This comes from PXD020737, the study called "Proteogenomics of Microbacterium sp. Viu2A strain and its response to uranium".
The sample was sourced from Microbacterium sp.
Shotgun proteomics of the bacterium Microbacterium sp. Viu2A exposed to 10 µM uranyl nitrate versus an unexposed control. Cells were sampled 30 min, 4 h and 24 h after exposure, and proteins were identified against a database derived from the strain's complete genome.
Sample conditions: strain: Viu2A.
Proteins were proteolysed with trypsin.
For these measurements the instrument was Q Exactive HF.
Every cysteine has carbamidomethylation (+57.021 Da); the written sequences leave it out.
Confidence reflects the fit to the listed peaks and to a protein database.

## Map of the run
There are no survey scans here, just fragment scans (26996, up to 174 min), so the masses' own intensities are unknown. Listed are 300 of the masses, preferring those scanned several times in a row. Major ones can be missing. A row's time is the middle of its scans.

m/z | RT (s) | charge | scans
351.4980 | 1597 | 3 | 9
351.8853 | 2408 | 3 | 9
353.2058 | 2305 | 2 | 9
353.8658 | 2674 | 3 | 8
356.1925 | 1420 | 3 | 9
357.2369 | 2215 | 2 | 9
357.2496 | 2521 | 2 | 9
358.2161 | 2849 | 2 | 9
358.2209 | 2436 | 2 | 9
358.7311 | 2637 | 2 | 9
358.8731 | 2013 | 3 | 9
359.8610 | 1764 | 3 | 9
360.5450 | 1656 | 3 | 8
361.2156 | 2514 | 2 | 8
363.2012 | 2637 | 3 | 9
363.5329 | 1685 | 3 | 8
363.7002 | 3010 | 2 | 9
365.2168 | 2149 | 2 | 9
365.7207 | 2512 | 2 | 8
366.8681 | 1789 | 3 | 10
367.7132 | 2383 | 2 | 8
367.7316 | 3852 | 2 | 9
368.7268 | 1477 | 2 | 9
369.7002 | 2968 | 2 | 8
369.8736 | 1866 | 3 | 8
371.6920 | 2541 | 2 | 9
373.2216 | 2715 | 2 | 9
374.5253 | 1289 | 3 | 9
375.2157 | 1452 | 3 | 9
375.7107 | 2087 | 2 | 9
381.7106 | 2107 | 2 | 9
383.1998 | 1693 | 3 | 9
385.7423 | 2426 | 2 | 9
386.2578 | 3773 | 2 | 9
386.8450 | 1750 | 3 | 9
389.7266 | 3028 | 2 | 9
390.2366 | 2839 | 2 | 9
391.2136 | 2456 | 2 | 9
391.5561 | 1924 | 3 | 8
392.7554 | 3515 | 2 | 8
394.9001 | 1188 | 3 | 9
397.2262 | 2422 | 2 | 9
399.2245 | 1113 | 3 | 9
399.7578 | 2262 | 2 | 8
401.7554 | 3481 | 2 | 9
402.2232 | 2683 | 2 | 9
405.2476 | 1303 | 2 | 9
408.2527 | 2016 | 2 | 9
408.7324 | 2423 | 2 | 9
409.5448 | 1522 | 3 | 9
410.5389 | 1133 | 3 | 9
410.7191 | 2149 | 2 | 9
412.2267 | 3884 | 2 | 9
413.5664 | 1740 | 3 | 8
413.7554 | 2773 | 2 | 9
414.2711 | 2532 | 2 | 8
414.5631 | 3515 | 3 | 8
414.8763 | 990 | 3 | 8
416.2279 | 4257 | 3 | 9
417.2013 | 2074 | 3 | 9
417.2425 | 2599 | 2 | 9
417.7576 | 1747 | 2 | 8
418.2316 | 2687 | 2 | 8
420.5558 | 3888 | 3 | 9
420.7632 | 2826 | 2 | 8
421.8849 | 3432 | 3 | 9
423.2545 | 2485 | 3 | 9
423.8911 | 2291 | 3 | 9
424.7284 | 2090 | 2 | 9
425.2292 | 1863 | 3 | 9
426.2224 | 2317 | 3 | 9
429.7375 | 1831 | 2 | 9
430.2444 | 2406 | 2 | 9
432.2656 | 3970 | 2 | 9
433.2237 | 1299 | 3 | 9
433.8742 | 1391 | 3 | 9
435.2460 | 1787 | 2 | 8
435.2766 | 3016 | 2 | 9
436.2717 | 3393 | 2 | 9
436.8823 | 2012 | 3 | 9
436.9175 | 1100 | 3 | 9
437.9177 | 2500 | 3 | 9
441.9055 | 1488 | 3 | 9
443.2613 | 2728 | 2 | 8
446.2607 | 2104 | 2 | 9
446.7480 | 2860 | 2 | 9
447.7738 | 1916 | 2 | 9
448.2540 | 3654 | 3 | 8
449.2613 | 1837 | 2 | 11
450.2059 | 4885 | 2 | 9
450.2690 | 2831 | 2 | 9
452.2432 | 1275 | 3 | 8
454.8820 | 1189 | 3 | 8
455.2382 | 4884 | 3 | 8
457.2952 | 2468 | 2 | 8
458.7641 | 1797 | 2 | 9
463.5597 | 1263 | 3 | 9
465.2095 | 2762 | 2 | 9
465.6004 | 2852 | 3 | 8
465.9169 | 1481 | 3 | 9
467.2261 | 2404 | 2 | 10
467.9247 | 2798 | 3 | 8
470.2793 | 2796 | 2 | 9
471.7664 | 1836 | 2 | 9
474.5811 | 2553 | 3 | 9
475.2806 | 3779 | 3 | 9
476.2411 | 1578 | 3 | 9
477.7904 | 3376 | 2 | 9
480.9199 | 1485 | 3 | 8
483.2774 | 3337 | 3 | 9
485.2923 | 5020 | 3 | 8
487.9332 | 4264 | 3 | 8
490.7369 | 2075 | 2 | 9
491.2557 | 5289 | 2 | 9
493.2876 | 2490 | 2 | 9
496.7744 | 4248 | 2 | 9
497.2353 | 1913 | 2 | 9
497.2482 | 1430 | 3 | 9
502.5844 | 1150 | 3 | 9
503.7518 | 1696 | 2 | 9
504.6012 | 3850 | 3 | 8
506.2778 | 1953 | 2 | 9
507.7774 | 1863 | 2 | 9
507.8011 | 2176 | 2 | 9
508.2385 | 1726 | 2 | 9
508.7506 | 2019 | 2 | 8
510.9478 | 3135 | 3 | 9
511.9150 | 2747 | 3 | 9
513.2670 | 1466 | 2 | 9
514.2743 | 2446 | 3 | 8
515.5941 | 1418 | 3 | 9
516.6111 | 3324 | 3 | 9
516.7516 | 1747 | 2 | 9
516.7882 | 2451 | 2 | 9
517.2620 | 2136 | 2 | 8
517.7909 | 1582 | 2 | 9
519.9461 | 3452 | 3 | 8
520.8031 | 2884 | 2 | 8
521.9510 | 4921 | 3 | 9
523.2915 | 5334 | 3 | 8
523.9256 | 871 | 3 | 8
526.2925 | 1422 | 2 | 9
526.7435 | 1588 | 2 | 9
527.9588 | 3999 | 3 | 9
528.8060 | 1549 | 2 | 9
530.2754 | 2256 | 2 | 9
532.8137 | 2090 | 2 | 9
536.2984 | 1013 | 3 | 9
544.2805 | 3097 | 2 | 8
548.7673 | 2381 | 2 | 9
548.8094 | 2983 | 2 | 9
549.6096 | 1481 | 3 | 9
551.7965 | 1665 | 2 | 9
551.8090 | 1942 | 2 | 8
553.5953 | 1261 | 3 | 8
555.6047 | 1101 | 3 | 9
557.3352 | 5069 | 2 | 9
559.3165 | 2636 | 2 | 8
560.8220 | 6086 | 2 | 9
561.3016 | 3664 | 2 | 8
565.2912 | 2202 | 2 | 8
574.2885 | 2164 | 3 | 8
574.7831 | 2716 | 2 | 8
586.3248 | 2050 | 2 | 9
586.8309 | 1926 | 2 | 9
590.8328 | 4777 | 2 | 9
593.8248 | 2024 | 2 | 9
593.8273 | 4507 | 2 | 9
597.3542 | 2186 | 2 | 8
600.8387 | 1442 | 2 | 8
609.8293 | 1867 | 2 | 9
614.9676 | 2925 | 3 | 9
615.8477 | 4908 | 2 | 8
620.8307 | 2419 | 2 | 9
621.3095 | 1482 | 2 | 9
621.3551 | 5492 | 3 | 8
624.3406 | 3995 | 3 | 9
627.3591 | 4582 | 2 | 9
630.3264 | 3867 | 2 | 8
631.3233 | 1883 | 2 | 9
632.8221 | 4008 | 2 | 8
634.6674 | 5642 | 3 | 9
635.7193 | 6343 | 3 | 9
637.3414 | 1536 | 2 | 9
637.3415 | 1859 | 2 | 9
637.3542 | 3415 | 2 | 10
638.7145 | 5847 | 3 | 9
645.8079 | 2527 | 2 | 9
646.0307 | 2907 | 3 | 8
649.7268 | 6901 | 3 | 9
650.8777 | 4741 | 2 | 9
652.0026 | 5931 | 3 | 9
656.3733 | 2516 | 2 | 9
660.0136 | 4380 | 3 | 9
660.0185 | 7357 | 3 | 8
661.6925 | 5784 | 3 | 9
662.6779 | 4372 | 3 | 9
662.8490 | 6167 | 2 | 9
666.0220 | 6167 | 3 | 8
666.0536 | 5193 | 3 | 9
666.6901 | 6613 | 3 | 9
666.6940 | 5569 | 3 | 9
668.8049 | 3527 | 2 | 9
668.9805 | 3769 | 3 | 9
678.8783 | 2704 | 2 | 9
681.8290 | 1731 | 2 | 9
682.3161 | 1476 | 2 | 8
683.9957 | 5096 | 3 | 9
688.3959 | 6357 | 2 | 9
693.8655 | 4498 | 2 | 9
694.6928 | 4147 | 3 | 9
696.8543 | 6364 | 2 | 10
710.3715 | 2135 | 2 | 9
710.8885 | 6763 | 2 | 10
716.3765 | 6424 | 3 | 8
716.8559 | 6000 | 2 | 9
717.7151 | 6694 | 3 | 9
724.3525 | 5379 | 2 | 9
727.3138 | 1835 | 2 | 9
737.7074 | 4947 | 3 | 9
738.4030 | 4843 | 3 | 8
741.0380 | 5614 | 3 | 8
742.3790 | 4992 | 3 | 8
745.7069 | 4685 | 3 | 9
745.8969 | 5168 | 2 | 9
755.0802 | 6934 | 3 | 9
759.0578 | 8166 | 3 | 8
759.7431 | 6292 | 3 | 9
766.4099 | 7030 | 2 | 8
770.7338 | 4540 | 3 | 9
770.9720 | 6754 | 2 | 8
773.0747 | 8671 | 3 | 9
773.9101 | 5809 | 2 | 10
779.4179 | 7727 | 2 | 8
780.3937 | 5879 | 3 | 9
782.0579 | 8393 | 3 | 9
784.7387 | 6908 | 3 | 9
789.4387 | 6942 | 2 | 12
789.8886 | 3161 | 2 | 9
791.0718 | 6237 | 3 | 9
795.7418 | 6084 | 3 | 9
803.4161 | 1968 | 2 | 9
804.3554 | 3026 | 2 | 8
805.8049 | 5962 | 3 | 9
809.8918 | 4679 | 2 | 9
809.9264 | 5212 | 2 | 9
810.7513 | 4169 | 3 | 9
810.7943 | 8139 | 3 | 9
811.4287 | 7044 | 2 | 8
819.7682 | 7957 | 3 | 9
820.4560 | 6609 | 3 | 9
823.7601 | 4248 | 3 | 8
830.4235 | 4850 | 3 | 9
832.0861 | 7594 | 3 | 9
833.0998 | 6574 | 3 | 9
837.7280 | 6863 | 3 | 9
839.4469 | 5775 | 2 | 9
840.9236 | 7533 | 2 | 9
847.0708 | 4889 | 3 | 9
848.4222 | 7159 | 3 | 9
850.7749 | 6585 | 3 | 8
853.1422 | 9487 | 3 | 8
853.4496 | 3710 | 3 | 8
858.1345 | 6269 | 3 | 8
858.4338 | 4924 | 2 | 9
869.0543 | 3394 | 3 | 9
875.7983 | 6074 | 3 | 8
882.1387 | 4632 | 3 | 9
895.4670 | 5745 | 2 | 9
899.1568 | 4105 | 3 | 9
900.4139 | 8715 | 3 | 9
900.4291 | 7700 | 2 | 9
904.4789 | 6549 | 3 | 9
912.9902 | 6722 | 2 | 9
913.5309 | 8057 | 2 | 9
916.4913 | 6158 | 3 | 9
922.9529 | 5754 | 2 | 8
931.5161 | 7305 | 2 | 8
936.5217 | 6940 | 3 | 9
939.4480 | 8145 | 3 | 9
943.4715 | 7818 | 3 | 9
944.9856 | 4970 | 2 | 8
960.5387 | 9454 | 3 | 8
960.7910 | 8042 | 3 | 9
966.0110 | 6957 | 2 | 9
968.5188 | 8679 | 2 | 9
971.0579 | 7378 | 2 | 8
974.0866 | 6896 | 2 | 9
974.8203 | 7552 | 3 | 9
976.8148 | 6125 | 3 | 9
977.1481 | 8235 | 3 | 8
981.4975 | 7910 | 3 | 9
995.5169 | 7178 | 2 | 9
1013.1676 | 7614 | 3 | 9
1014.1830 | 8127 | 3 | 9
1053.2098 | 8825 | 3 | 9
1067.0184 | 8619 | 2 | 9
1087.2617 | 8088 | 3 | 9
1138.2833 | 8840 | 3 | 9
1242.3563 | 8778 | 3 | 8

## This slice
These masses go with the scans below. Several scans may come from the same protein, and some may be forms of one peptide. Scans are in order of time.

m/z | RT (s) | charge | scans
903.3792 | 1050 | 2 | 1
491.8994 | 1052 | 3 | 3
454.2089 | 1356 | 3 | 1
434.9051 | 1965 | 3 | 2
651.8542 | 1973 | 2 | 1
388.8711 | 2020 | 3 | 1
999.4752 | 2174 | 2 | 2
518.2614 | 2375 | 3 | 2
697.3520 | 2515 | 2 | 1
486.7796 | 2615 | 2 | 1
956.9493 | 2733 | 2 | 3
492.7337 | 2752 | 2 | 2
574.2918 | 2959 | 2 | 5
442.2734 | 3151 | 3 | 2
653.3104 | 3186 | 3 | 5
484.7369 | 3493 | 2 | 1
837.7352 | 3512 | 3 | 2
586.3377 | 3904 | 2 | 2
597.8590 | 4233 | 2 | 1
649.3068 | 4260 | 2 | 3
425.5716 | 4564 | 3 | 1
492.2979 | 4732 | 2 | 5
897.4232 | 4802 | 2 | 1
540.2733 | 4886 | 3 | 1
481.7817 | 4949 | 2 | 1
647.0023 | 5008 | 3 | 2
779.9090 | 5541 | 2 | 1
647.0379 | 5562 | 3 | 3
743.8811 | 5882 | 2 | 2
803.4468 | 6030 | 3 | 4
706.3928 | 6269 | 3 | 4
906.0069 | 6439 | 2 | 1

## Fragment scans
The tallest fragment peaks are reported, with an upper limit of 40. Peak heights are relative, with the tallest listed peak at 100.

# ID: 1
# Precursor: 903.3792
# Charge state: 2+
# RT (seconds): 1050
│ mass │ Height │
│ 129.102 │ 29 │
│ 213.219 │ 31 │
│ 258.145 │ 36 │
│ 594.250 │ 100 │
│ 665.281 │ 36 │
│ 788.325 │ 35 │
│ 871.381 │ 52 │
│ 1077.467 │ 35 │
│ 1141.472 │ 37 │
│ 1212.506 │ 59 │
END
What each peak is: 129.102 y1-H2O | 258.145 y2-NH3 | 594.250 b5 | 665.281 b6 | 788.325 y14++ | 871.381 prec-CH4SO++ | 1077.467 y10-CH4SO | 1141.472 y10 | 1212.506 y11
Assignment: [Acetyl]-STPEHASDEEM[Oxidation]TSAQK [60%]

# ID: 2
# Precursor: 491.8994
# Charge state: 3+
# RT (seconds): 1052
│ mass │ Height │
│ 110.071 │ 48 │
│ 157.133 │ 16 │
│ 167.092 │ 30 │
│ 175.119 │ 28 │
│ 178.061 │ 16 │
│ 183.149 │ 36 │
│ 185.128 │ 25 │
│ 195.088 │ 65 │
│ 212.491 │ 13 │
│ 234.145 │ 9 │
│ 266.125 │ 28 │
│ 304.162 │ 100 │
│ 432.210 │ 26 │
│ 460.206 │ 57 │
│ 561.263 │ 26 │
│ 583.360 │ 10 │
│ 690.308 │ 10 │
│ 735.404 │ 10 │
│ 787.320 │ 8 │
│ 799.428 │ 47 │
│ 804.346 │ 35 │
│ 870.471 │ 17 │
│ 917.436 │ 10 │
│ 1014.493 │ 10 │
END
What each peak is: 110.071 imm H | 167.092 a2 | 175.119 y1 | 195.088 b2 | 266.125 b3 | 304.162 y2 | 432.210 a5 | 460.206 b5 | 561.263 y5 | 690.308 y6 | 787.320 y7-NH3 | 804.346 y7 | 917.436 y8 | 1014.493 y9
Assignment: GHAGHPLNEAADER [99%]

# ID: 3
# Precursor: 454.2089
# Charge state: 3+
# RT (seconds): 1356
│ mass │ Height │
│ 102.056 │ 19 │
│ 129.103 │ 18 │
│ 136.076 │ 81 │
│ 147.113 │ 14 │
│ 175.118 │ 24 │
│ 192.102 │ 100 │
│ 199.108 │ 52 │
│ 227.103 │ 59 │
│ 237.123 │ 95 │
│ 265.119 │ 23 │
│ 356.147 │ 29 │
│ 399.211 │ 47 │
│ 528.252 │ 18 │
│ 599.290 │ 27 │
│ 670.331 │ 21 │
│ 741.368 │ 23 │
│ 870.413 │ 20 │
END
What each peak is: 102.056 imm E | 136.076 imm Y | 175.118 y1 | 199.108 internal TP | 227.103 internal PE | 237.123 a2 | 265.119 b2 | 356.147 internal PEE | 399.211 y3 | 528.252 y4 | 599.290 y5 | 670.331 y6 | 741.368 y7 | 870.413 y8
Assignment: YTPEEAAAESHR [99%]

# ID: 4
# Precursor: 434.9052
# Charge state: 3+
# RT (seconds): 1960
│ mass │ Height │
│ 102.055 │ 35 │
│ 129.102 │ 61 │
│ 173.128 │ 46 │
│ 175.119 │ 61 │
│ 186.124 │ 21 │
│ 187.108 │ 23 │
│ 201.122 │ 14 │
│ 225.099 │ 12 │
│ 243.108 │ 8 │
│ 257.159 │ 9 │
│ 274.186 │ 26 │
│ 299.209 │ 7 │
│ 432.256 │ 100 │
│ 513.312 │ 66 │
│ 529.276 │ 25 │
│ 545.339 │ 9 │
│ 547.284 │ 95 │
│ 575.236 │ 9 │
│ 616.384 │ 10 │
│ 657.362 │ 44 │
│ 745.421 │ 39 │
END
What each peak is: 173.128 internal TV-CO | 175.119 y1 | 186.124 b2 | 201.122 internal TV | 257.159 y2-NH3 | 274.186 y2 | 299.209 b3 | 432.256 y4 | 529.276 y5-H2O | 547.284 y5 | 657.362 b7
Assignment: GKLTAADVDGTVR [99%]

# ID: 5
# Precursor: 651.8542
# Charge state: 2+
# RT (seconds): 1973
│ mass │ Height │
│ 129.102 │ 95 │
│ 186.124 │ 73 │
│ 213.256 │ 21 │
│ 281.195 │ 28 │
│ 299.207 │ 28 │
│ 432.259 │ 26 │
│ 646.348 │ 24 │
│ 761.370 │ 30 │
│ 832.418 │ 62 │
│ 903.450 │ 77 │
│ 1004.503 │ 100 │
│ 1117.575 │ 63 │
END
The same neutral mass as scan 4, at another charge and at about the same time. Recurring here: that scan's b2, b3 and y4.
What each peak is: 186.124 b2 | 281.195 b3-H2O | 299.207 b3 | 432.259 y4 | 646.348 y6 | 761.370 y7 | 832.418 y8 | 903.450 y9 | 1004.503 y10 | 1117.575 y11
Assignment: GKLTAADVDGTVR [99%]

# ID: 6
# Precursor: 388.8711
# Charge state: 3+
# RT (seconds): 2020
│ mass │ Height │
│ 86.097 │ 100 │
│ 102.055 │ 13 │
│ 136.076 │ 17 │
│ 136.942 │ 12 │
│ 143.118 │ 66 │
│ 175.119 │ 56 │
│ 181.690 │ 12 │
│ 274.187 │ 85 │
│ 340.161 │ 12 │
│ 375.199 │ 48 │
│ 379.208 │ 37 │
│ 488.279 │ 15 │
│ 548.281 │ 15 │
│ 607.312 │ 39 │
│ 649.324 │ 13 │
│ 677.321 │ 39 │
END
What each peak is: 86.097 imm L/I | 102.055 imm E | 136.076 imm Y | 175.119 y1 | 375.199 y3 | 488.279 y4 | 548.281 b4 | 649.324 a5 | 677.321 b5
Assignment: LRDYELAER [99%]

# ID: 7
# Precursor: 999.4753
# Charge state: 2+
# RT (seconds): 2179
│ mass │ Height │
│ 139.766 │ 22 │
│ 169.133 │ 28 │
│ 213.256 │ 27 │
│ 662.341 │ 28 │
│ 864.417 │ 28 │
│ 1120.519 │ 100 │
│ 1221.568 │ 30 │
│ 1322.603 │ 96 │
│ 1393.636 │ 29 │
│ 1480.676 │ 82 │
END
What each peak is: 662.341 y6 | 864.417 y8 | 1120.519 y11 | 1221.568 b13 | 1322.603 y13 | 1393.636 y14 | 1480.676 y15
Assignment: YASPVSATTGQASDTQTNAK [90%]

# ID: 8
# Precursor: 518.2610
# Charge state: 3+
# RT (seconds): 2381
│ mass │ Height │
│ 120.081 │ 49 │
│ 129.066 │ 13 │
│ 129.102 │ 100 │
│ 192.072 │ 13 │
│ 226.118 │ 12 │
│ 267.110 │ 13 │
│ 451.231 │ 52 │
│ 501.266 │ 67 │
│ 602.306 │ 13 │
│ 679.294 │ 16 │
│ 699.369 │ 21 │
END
What each peak is: 120.081 imm F | 129.066 internal GA | 129.102 y1-H2O | 226.118 b4++ | 267.110 b2 | 451.231 b4 | 501.266 y5 | 602.306 y6 | 699.369 y7
Assignment: HEAIFQQPTPGAEK [90%]

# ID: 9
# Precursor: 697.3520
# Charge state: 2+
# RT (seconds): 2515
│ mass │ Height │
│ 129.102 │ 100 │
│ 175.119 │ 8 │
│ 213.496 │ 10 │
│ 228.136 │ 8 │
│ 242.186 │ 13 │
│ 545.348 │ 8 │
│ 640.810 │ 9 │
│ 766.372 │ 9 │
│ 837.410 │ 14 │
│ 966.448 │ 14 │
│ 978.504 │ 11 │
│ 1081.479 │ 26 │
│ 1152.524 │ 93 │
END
What each peak is: 175.119 y1 | 242.186 b2 | 640.810 y11++ | 766.372 y6 | 837.410 y7 | 966.448 y8 | 1081.479 y9 | 1152.524 y10
Assignment: LKADEAYEIGER [99%]

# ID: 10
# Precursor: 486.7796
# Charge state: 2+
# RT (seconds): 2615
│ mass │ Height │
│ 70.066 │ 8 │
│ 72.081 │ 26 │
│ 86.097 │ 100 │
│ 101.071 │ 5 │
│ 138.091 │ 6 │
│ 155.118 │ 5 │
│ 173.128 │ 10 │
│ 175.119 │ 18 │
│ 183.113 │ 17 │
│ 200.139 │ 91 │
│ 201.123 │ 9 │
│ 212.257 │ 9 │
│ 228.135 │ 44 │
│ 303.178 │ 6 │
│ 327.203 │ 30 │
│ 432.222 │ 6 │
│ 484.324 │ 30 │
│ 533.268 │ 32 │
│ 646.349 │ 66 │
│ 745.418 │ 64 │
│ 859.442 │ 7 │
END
What each peak is: 72.081 imm V | 86.097 imm L/I | 175.119 y1 | 200.139 a2 | 228.135 b2 | 303.178 y3 | 327.203 b3 | 432.222 y4 | 533.268 y5 | 646.349 y6 | 745.418 y7
Assignment: NLVLTEGAR [99%]

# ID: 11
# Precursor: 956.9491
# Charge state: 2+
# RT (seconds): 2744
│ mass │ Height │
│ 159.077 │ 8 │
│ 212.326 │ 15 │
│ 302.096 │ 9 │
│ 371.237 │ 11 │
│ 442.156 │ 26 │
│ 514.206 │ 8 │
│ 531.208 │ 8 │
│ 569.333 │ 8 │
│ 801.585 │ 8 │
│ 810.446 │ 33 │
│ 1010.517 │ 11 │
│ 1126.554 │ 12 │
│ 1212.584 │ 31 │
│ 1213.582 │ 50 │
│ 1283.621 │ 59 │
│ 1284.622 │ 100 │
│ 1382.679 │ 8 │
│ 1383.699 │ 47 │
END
What each peak is: 159.077 b2 | 302.096 internal ADD | 371.237 y3 | 442.156 b5-H2O | 531.208 b6 | 569.333 y5 | 810.446 y8 | 1010.517 y10 | 1212.584 y12 | 1283.621 y13 | 1382.679 y14
Assignment: ASADDAVASDAEGPSPTPVR [90%]

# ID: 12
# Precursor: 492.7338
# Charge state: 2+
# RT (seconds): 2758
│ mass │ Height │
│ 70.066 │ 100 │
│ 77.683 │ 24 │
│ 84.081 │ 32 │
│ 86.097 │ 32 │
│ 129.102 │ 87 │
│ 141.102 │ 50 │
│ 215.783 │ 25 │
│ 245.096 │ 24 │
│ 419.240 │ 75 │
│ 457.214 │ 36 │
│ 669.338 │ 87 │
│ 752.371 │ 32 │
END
What each peak is: 70.066 imm P | 141.102 a2 | 245.096 internal PM[Oxidation] | 419.240 y3 | 457.214 y7++ | 669.338 y5 | 752.371 y6-CH4SO
Assignment: APM[Oxidation]SYPFR [90%]

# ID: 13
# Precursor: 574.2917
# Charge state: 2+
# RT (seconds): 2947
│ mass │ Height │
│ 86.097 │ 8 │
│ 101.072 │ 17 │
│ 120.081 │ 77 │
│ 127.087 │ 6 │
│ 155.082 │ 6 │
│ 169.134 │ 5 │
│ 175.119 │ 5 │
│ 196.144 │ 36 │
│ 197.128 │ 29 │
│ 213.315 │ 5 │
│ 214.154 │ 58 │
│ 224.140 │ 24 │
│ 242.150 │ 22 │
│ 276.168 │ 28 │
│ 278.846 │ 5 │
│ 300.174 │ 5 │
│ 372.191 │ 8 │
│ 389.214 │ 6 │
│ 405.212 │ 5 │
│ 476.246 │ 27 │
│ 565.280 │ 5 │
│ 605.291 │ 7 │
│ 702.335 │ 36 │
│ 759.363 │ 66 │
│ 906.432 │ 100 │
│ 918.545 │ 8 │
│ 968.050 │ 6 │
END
What each peak is: 86.097 imm L/I | 101.072 a1 | 120.081 imm F | 127.087 internal GP-CO | 155.082 internal GP | 175.119 y1 | 214.154 a2 | 224.140 b2-H2O | 242.150 b2 | 276.168 y2 | 372.191 b3-NH3 | 389.214 b3 | 405.212 y3 | 476.246 y4 | 565.280 prec-H2O++ | 605.291 y5 | 702.335 y6 | 759.363 y7 | 906.432 y8
Assignment: QLFGPEAETR [99%]

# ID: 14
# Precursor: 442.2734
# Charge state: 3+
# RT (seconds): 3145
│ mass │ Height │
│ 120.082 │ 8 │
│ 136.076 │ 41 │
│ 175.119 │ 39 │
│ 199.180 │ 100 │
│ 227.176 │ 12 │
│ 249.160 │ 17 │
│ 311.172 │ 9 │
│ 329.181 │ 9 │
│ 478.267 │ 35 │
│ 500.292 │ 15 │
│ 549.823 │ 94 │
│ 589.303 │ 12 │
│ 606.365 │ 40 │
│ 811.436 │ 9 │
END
What each peak is: 175.119 y1 | 199.180 a2 | 227.176 b2 | 500.292 y9++ | 549.823 y10++ | 606.365 y11++
Assignment: ILVANRGEIAIR [90%]

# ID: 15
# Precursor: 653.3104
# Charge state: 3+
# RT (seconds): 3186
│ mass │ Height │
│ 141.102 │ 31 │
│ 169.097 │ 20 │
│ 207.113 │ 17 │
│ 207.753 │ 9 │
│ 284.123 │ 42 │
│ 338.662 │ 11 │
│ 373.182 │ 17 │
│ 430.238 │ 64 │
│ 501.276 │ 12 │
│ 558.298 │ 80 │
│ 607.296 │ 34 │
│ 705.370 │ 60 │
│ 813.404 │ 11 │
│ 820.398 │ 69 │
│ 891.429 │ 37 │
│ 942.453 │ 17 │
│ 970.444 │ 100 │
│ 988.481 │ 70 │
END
What each peak is: 141.102 internal PA-CO | 169.097 internal PA | 207.113 y4-NH3++ | 284.123 internal PAD | 338.662 b6-H2O++ | 373.182 b3 | 430.238 y4 | 501.276 y5 | 558.298 y6 | 607.296 b5 | 705.370 y7 | 820.398 y8 | 891.429 y9 | 970.444 b8 | 988.481 y10
Assignment: SERPHSFEPADFGAPTGR [99%]

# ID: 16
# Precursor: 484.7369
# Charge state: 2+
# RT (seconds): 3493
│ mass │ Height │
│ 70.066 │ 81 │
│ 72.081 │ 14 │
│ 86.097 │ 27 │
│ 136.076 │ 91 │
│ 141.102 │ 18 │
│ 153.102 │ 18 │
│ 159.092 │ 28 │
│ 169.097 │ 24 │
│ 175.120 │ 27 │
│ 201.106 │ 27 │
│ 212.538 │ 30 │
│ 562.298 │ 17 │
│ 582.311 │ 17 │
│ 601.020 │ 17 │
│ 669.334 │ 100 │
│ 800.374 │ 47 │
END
What each peak is: 70.066 imm P | 136.076 imm Y | 141.102 a2 | 169.097 b2 | 175.120 y1 | 582.311 y4 | 669.334 y5 | 800.374 y6
Assignment: APMSYPFR [99%]

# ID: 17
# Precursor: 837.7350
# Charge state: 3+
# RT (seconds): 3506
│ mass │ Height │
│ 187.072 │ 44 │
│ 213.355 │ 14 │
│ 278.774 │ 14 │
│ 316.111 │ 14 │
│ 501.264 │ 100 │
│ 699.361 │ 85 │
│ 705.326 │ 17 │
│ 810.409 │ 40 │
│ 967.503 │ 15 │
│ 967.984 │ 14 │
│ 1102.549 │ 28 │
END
Against scan 8, the neutral mass is about 958.42 Da heavier. Shared peaks include scan 8's y5 and y7. Moved by the same mass, divided by the ion's charge: scan 8's b4++ to 705.326 (b12++ here).
What each peak is: 187.072 b2 | 316.111 b3 | 501.264 y5 | 699.361 y7 | 705.326 b12++ | 810.409 y8-NH3 | 967.503 y17++ | 1102.549 y10
Assignment: GEEFDPQRHEAIFQQPTPGAEK [90%]

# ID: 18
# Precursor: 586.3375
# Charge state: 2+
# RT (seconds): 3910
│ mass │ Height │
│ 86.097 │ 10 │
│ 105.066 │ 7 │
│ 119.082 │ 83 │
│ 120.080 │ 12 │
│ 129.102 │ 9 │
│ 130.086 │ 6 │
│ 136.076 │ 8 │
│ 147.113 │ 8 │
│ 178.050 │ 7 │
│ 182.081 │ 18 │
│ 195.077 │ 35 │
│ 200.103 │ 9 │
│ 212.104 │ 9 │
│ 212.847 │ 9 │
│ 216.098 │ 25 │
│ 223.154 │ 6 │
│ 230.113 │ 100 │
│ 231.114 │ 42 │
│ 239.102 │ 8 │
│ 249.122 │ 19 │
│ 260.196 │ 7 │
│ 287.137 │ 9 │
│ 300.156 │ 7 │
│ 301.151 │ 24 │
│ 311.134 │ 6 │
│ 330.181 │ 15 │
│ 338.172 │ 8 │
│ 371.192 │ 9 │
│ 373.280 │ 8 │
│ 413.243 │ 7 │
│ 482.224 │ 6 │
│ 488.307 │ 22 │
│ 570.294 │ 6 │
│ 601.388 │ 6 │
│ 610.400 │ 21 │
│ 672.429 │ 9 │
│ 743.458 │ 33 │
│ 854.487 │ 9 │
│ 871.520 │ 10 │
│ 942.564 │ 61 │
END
What each peak is: 86.097 imm L/I | 129.102 y1-H2O | 130.086 y1-NH3 | 147.113 y1 | 200.103 internal QA | 212.104 b2-H2O | 230.113 b2 | 260.196 y2 | 300.156 internal AID | 301.151 b3 | 371.192 internal AAID | 373.280 y3 | 488.307 y4 | 601.388 y5 | 672.429 y6 | 871.520 y8 | 942.564 y9
Assignment: TQAQAAIDLIK [99%]

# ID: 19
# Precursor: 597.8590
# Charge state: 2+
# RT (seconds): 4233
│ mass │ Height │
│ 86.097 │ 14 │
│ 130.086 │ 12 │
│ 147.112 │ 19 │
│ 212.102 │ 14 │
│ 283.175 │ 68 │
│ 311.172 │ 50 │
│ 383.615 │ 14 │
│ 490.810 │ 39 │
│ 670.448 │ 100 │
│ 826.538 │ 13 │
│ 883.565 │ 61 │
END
What each peak is: 86.097 imm L/I | 130.086 y1-NH3 | 147.112 y1 | 212.102 internal PGG | 311.172 internal PGGV | 490.810 y10++ | 670.448 y6 | 826.538 y8 | 883.565 y9
Assignment: VDPGGVPITVIK [90%]

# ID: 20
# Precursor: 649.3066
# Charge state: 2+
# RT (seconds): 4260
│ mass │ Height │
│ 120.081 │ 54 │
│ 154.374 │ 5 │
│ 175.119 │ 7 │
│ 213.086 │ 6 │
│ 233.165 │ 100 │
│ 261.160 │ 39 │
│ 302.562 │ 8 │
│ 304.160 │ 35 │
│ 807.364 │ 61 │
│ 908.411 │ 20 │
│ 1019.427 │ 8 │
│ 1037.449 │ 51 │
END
What each peak is: 120.081 imm F | 175.119 y1 | 233.165 a2 | 261.160 b2 | 304.160 y2 | 807.364 y7 | 908.411 y8 | 1037.449 y9
Assignment: FIETPFSGDER [99%]

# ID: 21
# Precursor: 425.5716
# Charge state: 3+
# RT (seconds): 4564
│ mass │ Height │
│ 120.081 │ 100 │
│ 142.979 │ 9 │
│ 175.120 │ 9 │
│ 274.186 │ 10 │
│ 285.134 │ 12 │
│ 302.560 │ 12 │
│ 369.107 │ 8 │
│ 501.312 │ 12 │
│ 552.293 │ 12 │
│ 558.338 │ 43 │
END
What each peak is: 120.081 imm F | 175.120 y1 | 274.186 y2 | 285.134 b2 | 501.312 y5 | 552.293 b5-H2O | 558.338 y6
Assignment: HFVVSFGGGIVR [90%]

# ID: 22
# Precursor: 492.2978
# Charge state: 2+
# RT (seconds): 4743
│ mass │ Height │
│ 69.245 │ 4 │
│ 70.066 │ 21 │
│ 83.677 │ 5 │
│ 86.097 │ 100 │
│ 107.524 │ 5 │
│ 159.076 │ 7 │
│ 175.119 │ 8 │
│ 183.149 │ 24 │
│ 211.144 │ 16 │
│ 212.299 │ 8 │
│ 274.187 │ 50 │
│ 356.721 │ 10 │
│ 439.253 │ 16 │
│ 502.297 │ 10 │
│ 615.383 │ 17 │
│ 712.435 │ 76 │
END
What each peak is: 70.066 imm P | 86.097 imm L/I | 159.076 b2 | 175.119 y1 | 183.149 internal IP-CO | 211.144 internal IP | 274.187 y2 | 356.721 y6++ | 439.253 internal PLID | 502.297 y4 | 615.383 y5 | 712.435 y6
Assignment: TGIPLIDVR [99%]

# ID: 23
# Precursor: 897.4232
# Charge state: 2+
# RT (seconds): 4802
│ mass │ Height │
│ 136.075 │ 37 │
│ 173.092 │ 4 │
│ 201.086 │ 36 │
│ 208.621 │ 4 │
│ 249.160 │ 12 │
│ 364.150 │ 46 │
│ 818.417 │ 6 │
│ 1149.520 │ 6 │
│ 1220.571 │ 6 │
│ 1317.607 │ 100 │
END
What each peak is: 136.075 imm Y | 173.092 a2 | 201.086 b2 | 364.150 b3 | 818.417 y7 | 1149.520 y10 | 1317.607 y12
Assignment: AEYIPATDDEAMQALR [90%]

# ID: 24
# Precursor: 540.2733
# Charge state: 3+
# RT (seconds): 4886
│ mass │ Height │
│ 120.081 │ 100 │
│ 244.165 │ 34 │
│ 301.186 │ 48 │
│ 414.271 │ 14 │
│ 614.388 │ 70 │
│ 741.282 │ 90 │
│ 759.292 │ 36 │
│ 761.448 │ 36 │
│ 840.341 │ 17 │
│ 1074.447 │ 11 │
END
What each peak is: 120.081 imm F | 244.165 y2 | 301.186 y3 | 414.271 y4 | 614.388 y6 | 741.282 b7-H2O | 759.292 b7 | 761.448 y7 | 840.341 b8-H2O | 1074.447 b10-H2O
Assignment: EDGREGDVFSLIGPK [90%]

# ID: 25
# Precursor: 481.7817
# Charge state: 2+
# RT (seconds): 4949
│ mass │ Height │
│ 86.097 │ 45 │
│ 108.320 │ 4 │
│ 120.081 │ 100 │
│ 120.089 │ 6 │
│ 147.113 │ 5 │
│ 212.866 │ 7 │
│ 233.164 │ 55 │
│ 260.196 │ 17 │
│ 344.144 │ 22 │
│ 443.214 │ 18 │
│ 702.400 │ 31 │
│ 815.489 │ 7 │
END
What each peak is: 86.097 imm L/I | 120.081 imm F | 147.113 y1 | 233.164 a2 | 260.196 y2 | 344.144 internal IDD | 443.214 internal DDLV | 702.400 y6 | 815.489 y7
Assignment: FIDDLVLK [99%]

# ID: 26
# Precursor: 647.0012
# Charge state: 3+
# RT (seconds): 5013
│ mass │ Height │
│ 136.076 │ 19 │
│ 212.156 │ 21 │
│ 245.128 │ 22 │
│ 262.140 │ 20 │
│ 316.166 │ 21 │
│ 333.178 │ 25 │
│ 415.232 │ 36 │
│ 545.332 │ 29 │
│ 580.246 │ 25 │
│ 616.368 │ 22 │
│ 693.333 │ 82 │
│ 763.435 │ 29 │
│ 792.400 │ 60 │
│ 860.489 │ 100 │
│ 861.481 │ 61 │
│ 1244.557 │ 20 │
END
What each peak is: 245.128 internal PF | 262.140 y2 | 316.166 internal PFA | 333.178 y3 | 415.232 internal PFAV | 545.332 y5 | 580.246 b6 | 616.368 y6 | 693.333 b7 | 763.435 y7 | 792.400 b8 | 860.489 y8
Assignment: AAQHGDLVEGTPFAVIADK [99%]

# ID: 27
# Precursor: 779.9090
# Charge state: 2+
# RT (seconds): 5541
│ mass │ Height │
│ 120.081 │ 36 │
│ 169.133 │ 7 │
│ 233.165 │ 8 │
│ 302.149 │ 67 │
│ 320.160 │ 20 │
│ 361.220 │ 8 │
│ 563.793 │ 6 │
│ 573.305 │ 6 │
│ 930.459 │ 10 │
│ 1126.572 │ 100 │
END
What each peak is: 120.081 imm F | 302.149 b3-H2O | 320.160 b3 | 361.220 y3 | 563.793 y10++ | 573.305 y5 | 930.459 y8 | 1126.572 y10
Assignment: ATFIPVDELPDSVR [90%]

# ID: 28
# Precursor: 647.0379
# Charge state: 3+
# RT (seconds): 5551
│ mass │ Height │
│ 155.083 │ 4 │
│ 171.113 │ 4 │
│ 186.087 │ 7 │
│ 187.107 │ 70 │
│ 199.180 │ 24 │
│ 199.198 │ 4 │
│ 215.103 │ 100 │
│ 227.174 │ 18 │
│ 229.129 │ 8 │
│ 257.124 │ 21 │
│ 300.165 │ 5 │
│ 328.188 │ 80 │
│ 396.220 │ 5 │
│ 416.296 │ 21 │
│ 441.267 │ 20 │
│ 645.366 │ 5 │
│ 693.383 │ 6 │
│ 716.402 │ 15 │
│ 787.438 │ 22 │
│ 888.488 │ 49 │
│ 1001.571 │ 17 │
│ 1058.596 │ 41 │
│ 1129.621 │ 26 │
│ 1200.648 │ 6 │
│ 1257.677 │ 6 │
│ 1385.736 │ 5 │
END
What each peak is: 171.113 internal IG | 186.087 internal AN | 187.107 a2 | 199.180 internal LI-CO | 215.103 b2 | 227.174 internal LI | 257.124 internal AAN | 328.188 b3 | 416.296 y3 | 441.267 b4 | 645.366 y5 | 693.383 y15++ | 716.402 y6 | 787.438 y7 | 888.488 y8 | 1001.571 y9 | 1058.596 y10 | 1129.621 y11 | 1200.648 y12 | 1257.677 y13 | 1385.736 y15
Assignment: DVLIIGAGAAGLTAANDLRK [99%]

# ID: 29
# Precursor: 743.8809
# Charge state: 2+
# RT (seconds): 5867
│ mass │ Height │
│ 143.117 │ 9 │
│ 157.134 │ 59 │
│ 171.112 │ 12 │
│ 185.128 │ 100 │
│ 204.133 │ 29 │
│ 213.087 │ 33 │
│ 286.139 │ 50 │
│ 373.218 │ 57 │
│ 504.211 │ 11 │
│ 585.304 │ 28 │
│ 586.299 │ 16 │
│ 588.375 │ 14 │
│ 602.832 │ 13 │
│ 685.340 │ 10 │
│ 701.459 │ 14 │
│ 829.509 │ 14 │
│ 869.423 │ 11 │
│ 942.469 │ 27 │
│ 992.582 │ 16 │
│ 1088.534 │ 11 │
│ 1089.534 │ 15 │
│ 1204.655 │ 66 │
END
What each peak is: 143.117 a2 | 171.112 b2 | 286.139 b3 | 373.218 y3 | 585.304 y5 | 1088.534 y9
Assignment: LGDLFENLPDPTR [90%]

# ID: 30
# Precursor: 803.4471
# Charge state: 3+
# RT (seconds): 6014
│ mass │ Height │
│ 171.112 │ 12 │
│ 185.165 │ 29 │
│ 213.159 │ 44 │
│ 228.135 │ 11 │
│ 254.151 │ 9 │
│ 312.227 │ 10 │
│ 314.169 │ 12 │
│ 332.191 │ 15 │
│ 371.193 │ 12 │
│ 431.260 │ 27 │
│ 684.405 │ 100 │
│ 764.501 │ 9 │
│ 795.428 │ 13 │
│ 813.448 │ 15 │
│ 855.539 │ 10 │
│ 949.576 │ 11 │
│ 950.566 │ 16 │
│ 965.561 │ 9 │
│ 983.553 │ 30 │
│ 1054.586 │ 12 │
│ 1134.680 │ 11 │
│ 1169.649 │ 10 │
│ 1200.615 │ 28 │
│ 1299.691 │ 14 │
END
What each peak is: -
Assignment: unidentified

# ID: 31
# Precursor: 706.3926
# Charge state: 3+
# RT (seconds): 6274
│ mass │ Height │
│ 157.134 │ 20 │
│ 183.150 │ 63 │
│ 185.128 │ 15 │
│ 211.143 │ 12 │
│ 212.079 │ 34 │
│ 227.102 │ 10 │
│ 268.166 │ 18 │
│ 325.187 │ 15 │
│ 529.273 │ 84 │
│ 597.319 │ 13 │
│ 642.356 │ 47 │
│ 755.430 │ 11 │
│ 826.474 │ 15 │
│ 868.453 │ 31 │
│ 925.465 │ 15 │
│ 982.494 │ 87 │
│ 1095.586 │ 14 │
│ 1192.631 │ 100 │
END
What each peak is: 157.134 a2 | 183.150 internal PL-CO | 185.128 b2 | 211.143 internal PL | 227.102 internal PE | 268.166 internal AVP | 325.187 internal PLGG | 529.273 y4 | 642.356 y5 | 755.430 b8 | 826.474 b9 | 868.453 y7 | 925.465 y8 | 982.494 y9 | 1095.586 y10 | 1192.631 y11
Assignment: ALLDTAAVAVPLGGPELPQER [99%]

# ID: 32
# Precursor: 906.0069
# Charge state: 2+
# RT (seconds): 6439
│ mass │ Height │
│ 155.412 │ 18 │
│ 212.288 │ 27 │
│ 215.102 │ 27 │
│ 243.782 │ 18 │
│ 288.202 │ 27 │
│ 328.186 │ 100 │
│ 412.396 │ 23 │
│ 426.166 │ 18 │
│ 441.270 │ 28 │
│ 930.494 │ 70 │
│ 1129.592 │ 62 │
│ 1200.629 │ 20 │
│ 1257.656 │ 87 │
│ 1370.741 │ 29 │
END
Compared with scan 28, the neutral mass is about 128.09 Da lighter. Shared peaks include that scan's b2, b3 and b4. Shifted by that mass: scan 28's y3 to 288.202 (y2 here), y10 to 930.494 (y9 here), y13 to 1129.592 (y12 here), y15 to 1257.656 (y14 here).
What each peak is: 215.102 b2 | 288.202 y2 | 328.186 b3 | 441.270 b4 | 930.494 y9 | 1129.592 y12 | 1200.629 y13 | 1257.656 y14 | 1370.741 y15
Assignment: DVLIIGAGAAGLTAANDLR [90%]

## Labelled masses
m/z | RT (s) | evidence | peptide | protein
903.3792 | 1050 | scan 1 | [Acetyl]-STPEHASDEEM[Oxidation]TSAQK (uncertain) | Multidrug transporter (A0ACD4B5H9), if the peptide is right
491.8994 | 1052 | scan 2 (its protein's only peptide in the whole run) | GHAGHPLNEAADER | rnhA (rests on one peptide)
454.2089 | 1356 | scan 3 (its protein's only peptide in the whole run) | YTPEEAAAESHR | GNAT family N-acetyltransferase (A0ACD4B7U9) (rests on one peptide)
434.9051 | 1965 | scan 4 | GKLTAADVDGTVR | ffh
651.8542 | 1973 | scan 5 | GKLTAADVDGTVR | ffh
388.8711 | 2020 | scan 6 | LRDYELAER | GntR family transcriptional regulator (A0AAD3X131)
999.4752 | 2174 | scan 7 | YASPVSATTGQASDTQTNAK | ATP-binding protein (A0A4Y4B4Z1)
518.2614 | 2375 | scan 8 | HEAIFQQPTPGAEK | grpE
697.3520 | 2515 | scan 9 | LKADEAYEIGER | Pyruvate carboxylase (A0AAD3X5Q4)
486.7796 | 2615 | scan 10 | NLVLTEGAR | sufD
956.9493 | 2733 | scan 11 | ASADDAVASDAEGPSPTPVR | mltG
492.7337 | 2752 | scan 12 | APM[Oxidation]SYPFR | gabT
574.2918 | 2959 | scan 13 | QLFGPEAETR | pheS
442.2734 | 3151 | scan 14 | ILVANRGEIAIR | Pyruvate carboxylase (A0AAD3X5Q4)
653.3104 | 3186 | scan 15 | SERPHSFEPADFGAPTGR | sufD
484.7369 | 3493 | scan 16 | APMSYPFR | gabT
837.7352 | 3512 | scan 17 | GEEFDPQRHEAIFQQPTPGAEK | grpE
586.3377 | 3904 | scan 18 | TQAQAAIDLIK | pstS
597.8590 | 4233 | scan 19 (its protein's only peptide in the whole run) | VDPGGVPITVIK | Non-heme iron oxygenase ferredoxin subunit (A0ACD4BAW5) (rests on one peptide)
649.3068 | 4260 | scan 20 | FIETPFSGDER | Ribose-5-phosphate isomerase (A0ACD4B1J0)
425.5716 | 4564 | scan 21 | HFVVSFGGGIVR | sufD
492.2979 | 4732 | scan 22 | TGIPLIDVR | Rhodanese-like domain-containing protein (A0ACD4B827)
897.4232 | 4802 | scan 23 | AEYIPATDDEAMQALR | trpB
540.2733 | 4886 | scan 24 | EDGREGDVFSLIGPK | DEAD/DEAH box helicase (A0ACD4B3P9)
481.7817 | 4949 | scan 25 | FIDDLVLK | D-inositol 3-phosphate glycosyltransferase (A0AAD3X2S0)
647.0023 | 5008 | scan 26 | AAQHGDLVEGTPFAVIADK | grpE
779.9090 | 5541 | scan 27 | ATFIPVDELPDSVR | dut
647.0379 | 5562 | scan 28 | DVLIIGAGAAGLTAANDLRK | FAD-dependent oxidoreductase (A0ACD4B479)
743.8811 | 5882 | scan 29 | LGDLFENLPDPTR | mltG
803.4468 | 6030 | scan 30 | no label | -
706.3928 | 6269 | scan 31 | ALLDTAAVAVPLGGPELPQER | gabT
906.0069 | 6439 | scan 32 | DVLIIGAGAAGLTAANDLR | FAD-dependent oxidoreductase (A0ACD4B479)

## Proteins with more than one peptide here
- Scans 8, 17 and 26: 3 peptides of Protein GrpE (grpE, A0AAJ5VAQ6, Microbacterium maritypicum). These scans cover residues 131-149 and 166-187 of its 217 residues.
- Scans 9 and 14: 2 peptides of Pyruvate carboxylase (F6W70_10440, A0AAD3X5Q4, Microbacterium maritypicum). These scans cover residues 5-16 and 43-54 of its 1135 residues.
- Scans 10, 15 and 21: 3 peptides of Fe-S cluster assembly protein SufD (sufD, A0A4Y4B7K7, Microbacterium maritypicum). These scans cover residues 40-57, 223-234 and 315-323 of its 405 residues.
- Scans 11 and 29: 2 peptides of Endolytic murein transglycosylase (mltG, A0AAD3X4Y1, Microbacterium maritypicum). These scans cover residues 17-29 and 77-96 of its 505 residues.
- Scans 12, 16 and 31: 2 peptides of 4-aminobutyrate aminotransferase (gabT, A0A4Y4B4Y3, Microbacterium maritypicum). These scans cover residues 2-22 and 198-205 of its 454 residues.
- Scans 28 and 32: 2 peptides of FAD-dependent oxidoreductase (NMQ05_14310, A0ACD4B479, Microbacterium maritypicum). These scans cover residues 7-26 of its 460 residues.